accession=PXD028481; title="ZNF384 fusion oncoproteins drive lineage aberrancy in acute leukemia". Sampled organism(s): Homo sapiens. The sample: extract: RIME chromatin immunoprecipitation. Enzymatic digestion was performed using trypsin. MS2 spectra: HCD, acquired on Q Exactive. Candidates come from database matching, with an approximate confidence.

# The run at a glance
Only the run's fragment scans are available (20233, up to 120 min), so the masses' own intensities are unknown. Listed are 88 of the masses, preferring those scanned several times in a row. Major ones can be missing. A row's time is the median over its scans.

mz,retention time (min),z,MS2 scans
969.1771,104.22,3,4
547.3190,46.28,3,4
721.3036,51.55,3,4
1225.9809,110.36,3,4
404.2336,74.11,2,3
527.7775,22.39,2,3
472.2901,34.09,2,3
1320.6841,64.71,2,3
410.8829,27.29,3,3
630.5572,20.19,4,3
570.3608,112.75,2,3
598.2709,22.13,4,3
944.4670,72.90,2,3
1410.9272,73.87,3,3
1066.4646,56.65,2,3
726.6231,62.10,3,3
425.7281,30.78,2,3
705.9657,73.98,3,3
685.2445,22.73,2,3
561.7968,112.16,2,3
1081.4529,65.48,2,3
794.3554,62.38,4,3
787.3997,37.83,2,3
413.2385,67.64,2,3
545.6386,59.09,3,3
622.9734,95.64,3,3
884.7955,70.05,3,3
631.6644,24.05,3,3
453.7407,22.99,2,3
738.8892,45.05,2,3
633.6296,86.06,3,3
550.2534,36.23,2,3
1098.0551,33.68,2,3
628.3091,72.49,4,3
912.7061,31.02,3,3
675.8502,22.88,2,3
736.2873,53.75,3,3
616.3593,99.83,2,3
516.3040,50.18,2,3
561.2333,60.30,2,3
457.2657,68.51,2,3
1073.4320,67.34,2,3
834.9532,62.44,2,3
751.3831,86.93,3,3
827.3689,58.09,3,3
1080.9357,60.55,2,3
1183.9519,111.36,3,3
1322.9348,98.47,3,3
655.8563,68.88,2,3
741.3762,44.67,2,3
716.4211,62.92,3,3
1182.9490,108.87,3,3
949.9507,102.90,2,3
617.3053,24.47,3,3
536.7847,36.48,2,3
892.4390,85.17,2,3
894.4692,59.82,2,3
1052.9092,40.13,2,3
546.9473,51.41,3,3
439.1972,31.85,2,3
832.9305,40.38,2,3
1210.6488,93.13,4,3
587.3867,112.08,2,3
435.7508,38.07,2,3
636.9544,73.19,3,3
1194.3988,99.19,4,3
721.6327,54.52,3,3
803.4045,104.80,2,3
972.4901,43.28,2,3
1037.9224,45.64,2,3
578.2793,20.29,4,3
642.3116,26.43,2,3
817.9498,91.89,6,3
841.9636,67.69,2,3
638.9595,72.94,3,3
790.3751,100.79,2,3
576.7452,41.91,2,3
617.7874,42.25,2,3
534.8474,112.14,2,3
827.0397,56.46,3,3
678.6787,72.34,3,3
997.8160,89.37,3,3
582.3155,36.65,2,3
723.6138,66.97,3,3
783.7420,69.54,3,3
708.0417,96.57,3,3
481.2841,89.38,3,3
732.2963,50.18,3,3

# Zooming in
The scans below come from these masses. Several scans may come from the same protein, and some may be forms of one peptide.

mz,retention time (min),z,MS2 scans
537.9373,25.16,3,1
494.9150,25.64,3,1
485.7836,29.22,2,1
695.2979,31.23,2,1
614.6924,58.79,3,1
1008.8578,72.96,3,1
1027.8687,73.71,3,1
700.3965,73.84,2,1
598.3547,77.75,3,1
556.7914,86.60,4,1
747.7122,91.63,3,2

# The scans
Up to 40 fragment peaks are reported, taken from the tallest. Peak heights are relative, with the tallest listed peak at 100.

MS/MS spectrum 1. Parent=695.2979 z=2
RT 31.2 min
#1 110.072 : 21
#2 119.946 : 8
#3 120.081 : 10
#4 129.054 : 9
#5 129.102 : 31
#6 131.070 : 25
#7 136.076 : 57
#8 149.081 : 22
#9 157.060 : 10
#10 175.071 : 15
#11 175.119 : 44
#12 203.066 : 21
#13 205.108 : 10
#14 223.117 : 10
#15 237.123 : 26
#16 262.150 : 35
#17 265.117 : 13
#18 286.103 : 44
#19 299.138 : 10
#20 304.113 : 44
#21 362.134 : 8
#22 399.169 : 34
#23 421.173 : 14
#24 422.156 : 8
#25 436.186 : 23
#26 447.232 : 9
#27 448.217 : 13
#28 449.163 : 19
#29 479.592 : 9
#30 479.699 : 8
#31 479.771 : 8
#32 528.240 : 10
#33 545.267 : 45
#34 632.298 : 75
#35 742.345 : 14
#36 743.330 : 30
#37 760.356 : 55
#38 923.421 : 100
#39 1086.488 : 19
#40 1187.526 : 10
Explained peaks: 175.12 -> y(1), 448.22 -> y(4), 545.27 -> y(5), 632.30 -> y(6), 760.36 -> y(7), 923.42 -> y(8), 1086.49 -> y(9), 1187.53 -> y(10), 203.07 -> b(2), 304.11 -> b(3), 528.24 -> y(5)-NH3, 742.35 -> y(7)-H2O, 743.33 -> y(7)-NH3, 286.10 -> b(3)-H2O, 449.16 -> b(4)-H2O, 175.07 -> a(2), 237.12 -> internal TY-CO, 265.12 -> internal TY, 136.08 -> imm. Y
Peptide: SDTYYQSPTGDR
P(correct): 0.99

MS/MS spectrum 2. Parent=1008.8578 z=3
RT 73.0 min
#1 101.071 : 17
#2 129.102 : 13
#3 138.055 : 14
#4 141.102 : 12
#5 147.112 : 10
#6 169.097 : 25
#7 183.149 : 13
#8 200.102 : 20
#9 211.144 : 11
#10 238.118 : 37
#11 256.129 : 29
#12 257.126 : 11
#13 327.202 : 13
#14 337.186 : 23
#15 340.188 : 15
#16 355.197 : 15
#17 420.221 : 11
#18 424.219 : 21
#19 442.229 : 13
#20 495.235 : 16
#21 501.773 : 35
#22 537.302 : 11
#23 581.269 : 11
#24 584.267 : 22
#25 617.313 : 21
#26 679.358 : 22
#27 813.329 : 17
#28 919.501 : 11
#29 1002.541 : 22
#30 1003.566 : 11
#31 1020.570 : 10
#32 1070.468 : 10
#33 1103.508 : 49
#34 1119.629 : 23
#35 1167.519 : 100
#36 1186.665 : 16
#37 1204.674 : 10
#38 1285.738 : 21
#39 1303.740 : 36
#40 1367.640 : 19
Explained peaks: 147.11 -> y(1), 813.33 -> y(7), 1070.47 -> y(10), 1167.52 -> y(11), 584.27 -> y(11)^2, 1367.64 -> y(13), 679.36 -> b(6), 1204.67 -> b(11), 1303.74 -> b(12), 129.10 -> y(1)-H2O, 1186.67 -> b(11)-H2O, 1285.74 -> b(12)-H2O, 238.12 -> internal PAS-H2O, 256.13 -> internal PAS, 355.20 -> internal VPAS, 442.23 -> internal PASVS, 495.24 -> internal PPHY
Peptide: LAPPHYPTLLTVPASVSLPSGISM[+15.9949]DTESK
P(correct): 0.90

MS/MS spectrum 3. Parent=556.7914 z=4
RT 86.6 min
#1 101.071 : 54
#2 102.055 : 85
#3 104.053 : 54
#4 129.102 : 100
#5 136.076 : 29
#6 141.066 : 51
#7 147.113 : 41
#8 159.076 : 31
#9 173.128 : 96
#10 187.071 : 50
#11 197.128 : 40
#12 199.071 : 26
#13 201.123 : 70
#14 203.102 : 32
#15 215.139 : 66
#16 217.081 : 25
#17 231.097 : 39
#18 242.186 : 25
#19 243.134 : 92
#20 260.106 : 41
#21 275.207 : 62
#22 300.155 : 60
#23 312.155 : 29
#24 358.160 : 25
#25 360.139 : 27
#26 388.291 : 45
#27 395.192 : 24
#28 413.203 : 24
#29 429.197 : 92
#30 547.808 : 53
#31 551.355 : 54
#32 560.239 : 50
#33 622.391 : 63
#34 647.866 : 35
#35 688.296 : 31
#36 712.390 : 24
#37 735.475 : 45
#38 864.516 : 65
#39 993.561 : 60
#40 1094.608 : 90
Explained peaks: 147.11 -> y(1), 275.21 -> y(2), 388.29 -> y(3), 551.36 -> y(4), 622.39 -> y(5), 735.48 -> y(6), 864.52 -> y(7), 993.56 -> y(8), 1094.61 -> y(9), 547.81 -> y(9)^2, 647.87 -> y(11)^2, 712.39 -> y(12)^2, 187.07 -> b(2), 300.16 -> b(3), 429.20 -> b(4), 560.24 -> b(5), 688.30 -> b(6), 129.10 -> y(1)-H2O, 159.08 -> a(2), 173.13 -> internal SL-CO, 197.13 -> internal LT-H2O, 199.07 -> internal ES-H2O, 201.12 -> internal SL, 203.10 -> internal TE-CO, 215.14 -> internal LT, 217.08 -> internal ES, 231.10 -> internal TE, 242.19 -> internal LK, 243.13 -> internal LE, 260.11 -> internal MQ, 358.16 -> internal DLE, 360.14 -> internal TEE, 101.07 -> imm. Q, 102.06 -> imm. E, 104.05 -> imm. M, 136.08 -> imm. Y
Peptide: ADLEMQIESLTEELAYLKK
P(correct): 0.99

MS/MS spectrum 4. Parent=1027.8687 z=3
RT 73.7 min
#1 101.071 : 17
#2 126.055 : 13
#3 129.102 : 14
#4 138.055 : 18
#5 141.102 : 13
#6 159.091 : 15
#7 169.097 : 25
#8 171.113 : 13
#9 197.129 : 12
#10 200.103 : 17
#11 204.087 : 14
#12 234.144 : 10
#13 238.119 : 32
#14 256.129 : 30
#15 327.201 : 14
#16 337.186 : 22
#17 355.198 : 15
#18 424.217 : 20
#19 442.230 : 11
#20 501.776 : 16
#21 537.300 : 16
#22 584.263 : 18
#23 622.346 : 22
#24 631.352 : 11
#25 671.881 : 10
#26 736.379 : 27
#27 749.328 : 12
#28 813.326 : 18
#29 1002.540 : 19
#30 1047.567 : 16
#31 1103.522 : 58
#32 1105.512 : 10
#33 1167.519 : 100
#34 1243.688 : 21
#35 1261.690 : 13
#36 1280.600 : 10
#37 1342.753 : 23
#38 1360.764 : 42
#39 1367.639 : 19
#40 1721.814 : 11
Relative to scan 2, this peptide measures about 57.03 Da heavier. The peaks in common include that scan's y(7), y(11), y(11)^2 and y(13). Shifted by that mass: that scan's b(6) to 736.38 (b(7) here), b(11) to 1261.69 (b(12) here), b(12) to 1360.76 (b(13) here).
Explained peaks: 234.14 -> y(2), 813.33 -> y(7), 1167.52 -> y(11), 584.26 -> y(11)^2, 1280.60 -> y(12), 1367.64 -> y(13), 1721.81 -> y(17), 171.11 -> b(2), 736.38 -> b(7), 1047.57 -> b(10), 1261.69 -> b(12), 631.35 -> b(12)^2, 1360.76 -> b(13), 129.10 -> y(1)-H2O, 749.33 -> y(7)-CH4SO, 1103.52 -> y(11)-CH4SO, 1243.69 -> b(12)-H2O, 622.35 -> b(12)-H2O^2, 1342.75 -> b(13)-H2O, 671.88 -> b(13)-H2O^2, 141.10 -> internal AP-CO, 169.10 -> internal AP, 197.13 -> internal VP, 238.12 -> internal PAS-H2O, 256.13 -> internal PAS, 355.20 -> internal VPAS, 442.23 -> internal PASVS
Peptide: GLAPPHYPTLLTVPASVSLPSGISM[+15.9949]DTESK
P(correct): 0.90

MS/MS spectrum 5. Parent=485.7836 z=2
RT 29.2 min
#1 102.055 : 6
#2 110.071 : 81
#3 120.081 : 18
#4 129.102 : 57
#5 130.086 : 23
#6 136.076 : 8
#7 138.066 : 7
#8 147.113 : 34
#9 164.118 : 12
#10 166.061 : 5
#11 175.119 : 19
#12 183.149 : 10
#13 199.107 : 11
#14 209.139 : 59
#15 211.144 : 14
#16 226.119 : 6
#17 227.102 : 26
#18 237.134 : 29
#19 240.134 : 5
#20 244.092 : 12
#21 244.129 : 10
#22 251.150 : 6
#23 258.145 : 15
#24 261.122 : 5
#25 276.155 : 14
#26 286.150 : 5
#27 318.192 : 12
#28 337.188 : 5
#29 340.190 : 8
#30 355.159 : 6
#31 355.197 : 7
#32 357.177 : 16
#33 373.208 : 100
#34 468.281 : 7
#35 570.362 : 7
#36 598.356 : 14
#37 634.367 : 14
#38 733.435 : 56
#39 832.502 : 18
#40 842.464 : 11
Explained peaks: 147.11 -> y(1), 276.16 -> y(2), 373.21 -> y(3), 842.46 -> y(7), 244.13 -> b(2), 598.36 -> b(5), 129.10 -> y(1)-H2O, 130.09 -> y(1)-NH3, 258.15 -> y(2)-H2O, 355.20 -> y(3)-H2O, 468.28 -> y(4)-H2O, 226.12 -> b(2)-H2O, 227.10 -> b(2)-NH3, 355.16 -> b(3)-NH3, 570.36 -> a(5), 357.18 -> internal DQL, 102.06 -> imm. E
Peptide: KDQLLPEK
P(correct): 0.99

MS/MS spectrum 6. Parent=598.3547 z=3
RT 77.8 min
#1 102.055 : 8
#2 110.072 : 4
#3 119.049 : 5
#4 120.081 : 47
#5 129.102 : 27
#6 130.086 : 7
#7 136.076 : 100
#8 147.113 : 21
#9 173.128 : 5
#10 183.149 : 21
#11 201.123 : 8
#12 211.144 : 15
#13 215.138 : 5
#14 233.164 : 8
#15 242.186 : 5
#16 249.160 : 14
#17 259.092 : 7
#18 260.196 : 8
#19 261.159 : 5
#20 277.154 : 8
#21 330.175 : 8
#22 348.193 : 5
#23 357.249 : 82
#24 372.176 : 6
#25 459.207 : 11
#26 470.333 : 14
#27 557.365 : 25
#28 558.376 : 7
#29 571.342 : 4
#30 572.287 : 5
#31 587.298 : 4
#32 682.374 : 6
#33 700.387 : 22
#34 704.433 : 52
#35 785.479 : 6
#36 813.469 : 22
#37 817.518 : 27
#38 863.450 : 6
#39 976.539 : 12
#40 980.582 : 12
Explained peaks: 147.11 -> y(1), 260.20 -> y(2), 357.25 -> y(3), 470.33 -> y(4), 557.37 -> y(5), 704.43 -> y(6), 817.52 -> y(7), 980.58 -> y(8), 242.19 -> b(2), 571.34 -> b(5), 700.39 -> b(6), 813.47 -> b(7), 976.54 -> b(8), 129.10 -> y(1)-H2O, 130.09 -> y(1)-NH3, 682.37 -> b(6)-H2O, 785.48 -> a(7), 173.13 -> internal SL-CO, 183.15 -> internal LP-CO, 201.12 -> internal SL, 211.14 -> internal LP, 233.16 -> internal LF-CO, 249.16 -> internal IY-CO, 259.09 -> internal EE, 261.16 -> internal LF, 277.15 -> internal IY, 348.19 -> internal LFS, 372.18 -> internal LEE, 459.21 -> internal SLEE, 102.06 -> imm. E, 120.08 -> imm. F, 136.08 -> imm. Y
Peptide: IKSLEEIYLFSLPIK
P(correct): 0.99

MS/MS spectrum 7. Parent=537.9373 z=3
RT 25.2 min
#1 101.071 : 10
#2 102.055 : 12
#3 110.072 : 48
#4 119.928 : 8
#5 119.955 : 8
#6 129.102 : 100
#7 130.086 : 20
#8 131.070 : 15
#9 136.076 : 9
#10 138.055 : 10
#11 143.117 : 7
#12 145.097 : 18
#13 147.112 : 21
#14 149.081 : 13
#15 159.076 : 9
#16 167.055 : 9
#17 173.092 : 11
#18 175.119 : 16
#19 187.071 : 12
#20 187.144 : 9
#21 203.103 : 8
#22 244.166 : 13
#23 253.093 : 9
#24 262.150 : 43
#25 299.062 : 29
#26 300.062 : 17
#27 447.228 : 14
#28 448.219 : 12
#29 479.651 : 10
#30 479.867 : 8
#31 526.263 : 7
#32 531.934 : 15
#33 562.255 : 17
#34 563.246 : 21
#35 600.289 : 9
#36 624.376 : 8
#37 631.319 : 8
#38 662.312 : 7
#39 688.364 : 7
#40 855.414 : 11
Explained peaks: 147.11 -> y(1), 244.17 -> y(4)^2, 624.38 -> y(5), 187.07 -> b(2), 563.25 -> b(10)^2, 129.10 -> y(1)-H2O, 130.09 -> y(1)-NH3, 102.06 -> a(1), 159.08 -> a(2), 531.93 -> precursor-H2O^3, 110.07 -> imm. H
Peptide: EGVKTENN[+0.9840]DHINLK
P(correct): 0.30
Other contenders: EGVKTEN[+0.9840]NDHINLK (0.30); none of these (0.40)
Same sequence; the site is what is uncertain.

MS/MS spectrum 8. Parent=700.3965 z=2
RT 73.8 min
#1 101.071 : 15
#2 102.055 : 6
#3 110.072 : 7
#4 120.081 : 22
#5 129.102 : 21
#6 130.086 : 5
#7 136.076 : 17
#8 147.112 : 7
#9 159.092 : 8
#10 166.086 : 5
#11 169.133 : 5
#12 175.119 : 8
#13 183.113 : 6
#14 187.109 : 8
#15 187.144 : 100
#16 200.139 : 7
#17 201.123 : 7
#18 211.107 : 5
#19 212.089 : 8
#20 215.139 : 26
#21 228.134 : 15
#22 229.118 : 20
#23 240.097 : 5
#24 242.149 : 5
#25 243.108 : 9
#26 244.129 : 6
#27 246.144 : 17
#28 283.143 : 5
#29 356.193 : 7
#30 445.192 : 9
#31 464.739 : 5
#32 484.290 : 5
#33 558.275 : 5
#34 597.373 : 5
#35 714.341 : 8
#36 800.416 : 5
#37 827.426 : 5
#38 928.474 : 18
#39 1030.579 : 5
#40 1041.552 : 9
Explained peaks: 246.14 -> y(2), 215.14 -> b(2), 445.19 -> b(4), 558.28 -> b(5), 800.42 -> b(7), 928.47 -> b(8), 464.74 -> b(8)^2, 1041.55 -> b(9), 228.13 -> y(2)-H2O, 229.12 -> y(2)-NH3, 187.14 -> a(2), 242.15 -> internal QI, 243.11 -> internal NQ, 356.19 -> internal NQI, 484.29 -> internal LKNQ, 101.07 -> imm. Q
Peptide: TIDDLKNQILNL
P(correct): 0.99

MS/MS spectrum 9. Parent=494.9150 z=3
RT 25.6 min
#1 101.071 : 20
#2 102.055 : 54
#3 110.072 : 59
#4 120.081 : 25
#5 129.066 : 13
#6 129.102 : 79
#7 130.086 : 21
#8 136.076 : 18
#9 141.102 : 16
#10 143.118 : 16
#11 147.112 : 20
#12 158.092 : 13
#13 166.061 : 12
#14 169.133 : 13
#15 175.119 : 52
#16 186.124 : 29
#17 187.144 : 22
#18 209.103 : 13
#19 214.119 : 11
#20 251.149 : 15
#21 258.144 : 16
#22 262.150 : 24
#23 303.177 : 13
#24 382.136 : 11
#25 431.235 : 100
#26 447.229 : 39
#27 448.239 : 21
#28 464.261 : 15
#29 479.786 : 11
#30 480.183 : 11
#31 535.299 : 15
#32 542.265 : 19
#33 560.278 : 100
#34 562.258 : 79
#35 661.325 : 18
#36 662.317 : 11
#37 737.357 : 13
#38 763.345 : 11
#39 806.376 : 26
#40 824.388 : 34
Explained peaks: 175.12 -> y(1), 303.18 -> y(2), 431.24 -> y(4), 560.28 -> y(5), 214.12 -> b(2), 464.26 -> b(4), 535.30 -> b(5), 737.36 -> b(7), 824.39 -> b(8), 158.09 -> y(1)-NH3, 542.27 -> y(5)-H2O, 806.38 -> b(8)-H2O, 186.12 -> a(2), 129.07 -> internal GA, 209.10 -> internal HA, 251.15 -> internal IH, 101.07 -> imm. Q, 102.06 -> imm. E, 110.07 -> imm. H
Peptide: NVIHASDSVEGAQR
P(correct): 0.99

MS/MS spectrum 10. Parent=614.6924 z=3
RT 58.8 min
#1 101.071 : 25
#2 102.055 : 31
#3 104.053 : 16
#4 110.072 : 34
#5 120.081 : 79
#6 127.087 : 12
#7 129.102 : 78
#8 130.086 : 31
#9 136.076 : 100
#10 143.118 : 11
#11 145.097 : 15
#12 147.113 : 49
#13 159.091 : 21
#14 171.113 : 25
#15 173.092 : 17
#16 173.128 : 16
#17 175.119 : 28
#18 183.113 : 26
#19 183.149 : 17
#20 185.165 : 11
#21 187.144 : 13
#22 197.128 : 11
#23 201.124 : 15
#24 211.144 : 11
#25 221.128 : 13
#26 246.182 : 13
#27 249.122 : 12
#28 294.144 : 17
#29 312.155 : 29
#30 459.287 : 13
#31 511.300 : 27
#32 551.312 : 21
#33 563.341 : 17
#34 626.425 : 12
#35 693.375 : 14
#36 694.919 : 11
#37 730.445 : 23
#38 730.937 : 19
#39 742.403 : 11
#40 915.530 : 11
Explained peaks: 147.11 -> y(1), 246.18 -> y(2), 626.43 -> y(6), 694.92 -> y(12)^2, 730.45 -> y(13)^2, 312.16 -> b(3), 551.31 -> b(10)^2, 742.40 -> b(14)^2, 129.10 -> y(1)-H2O, 130.09 -> y(1)-NH3, 294.14 -> b(3)-H2O, 183.11 -> a(2), 101.07 -> imm. Q, 110.07 -> imm. H
Peptide: [-17.0265]-QVTAAQLHLRDPVAIVK
P(correct): 0.99

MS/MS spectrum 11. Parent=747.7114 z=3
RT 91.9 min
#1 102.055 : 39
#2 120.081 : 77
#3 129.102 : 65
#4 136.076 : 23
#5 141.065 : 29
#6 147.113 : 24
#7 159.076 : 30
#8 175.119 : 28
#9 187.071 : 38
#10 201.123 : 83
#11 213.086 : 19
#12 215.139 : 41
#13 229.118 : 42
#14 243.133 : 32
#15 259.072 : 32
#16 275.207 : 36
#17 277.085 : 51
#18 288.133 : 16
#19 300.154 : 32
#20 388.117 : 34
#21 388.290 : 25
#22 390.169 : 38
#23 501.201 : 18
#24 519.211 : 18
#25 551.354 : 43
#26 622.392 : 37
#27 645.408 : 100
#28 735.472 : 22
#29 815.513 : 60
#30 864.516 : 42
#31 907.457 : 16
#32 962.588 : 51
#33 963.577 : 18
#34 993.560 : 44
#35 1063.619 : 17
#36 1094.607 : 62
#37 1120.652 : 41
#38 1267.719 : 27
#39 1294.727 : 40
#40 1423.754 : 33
Against scan 3, this peptide measures about 16.98 Da heavier. Recurring here: that scan's y(2), y(3), y(4), y(5), y(6), y(7), y(8) and y(9).
Explained peaks: 147.11 -> y(1), 275.21 -> y(2), 388.29 -> y(3), 551.35 -> y(4), 622.39 -> y(5), 735.47 -> y(6), 864.52 -> y(7), 993.56 -> y(8), 1094.61 -> y(9), 1294.73 -> y(11), 1423.75 -> y(12), 187.07 -> b(2), 300.15 -> b(3), 129.10 -> y(1)-H2O, 159.08 -> a(2), 390.17 -> internal LEM[+15.9949], 519.21 -> internal LEM[+15.9949]Q[+0.9840], 102.06 -> imm. E, 136.08 -> imm. Y
Peptide: ADLEM[+15.9949]Q[+0.9840]IESLTEELAYLKK
P(correct): 0.75
Other contenders: ADLEM[+15.9949]QIESLTEELAYLKK selected as M+1 (0.20)
A deamidated peptide is hard to tell from a heavier isotope of the unmodified one.

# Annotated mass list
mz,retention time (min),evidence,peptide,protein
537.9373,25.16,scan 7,EGVKTENN[+0.9840]DHINLK (only a guess),"SUMO2, if the peptide is right"
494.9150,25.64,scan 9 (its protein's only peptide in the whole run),NVIHASDSVEGAQR,NME4 (rests on one peptide)
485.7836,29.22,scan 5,KDQLLPEK,ZNF384
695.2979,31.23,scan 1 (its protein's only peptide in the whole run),SDTYYQSPTGDR,MBD1 (rests on one peptide)
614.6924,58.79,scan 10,[-17.0265]-QVTAAQLHLRDPVAIVK,MRPL13
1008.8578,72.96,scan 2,LAPPHYPTLLTVPASVSLPSGISM[+15.9949]DTESK,ZNF384
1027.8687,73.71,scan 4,GLAPPHYPTLLTVPASVSLPSGISM[+15.9949]DTESK,ZNF384
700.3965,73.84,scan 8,TIDDLKNQILNL,"KRT10 (or a close relative), a contaminant"
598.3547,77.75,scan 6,IKSLEEIYLFSLPIK,RPS2
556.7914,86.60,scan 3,ADLEMQIESLTEELAYLKK,"KRT10 (or a close relative), a contaminant"
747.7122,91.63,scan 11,ADLEM[+15.9949]Q[+0.9840]IESLTEELAYLKK (uncertain),"KRT10 (or a close relative), a contaminant"

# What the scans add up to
- Scans 2, 4 and 5: 3 peptides of Zinc finger protein 384 (ZNF384, Q8TF68). These scans cover residues 33-40 and 43-72 of its 577 residues.
- Scans 3, 8 and 11: 2 peptides of Keratin, type I cytoskeletal 10 (KRT10, P13645), a common contaminant. These scans cover residues 202-213 and 267-285 of its 584 residues.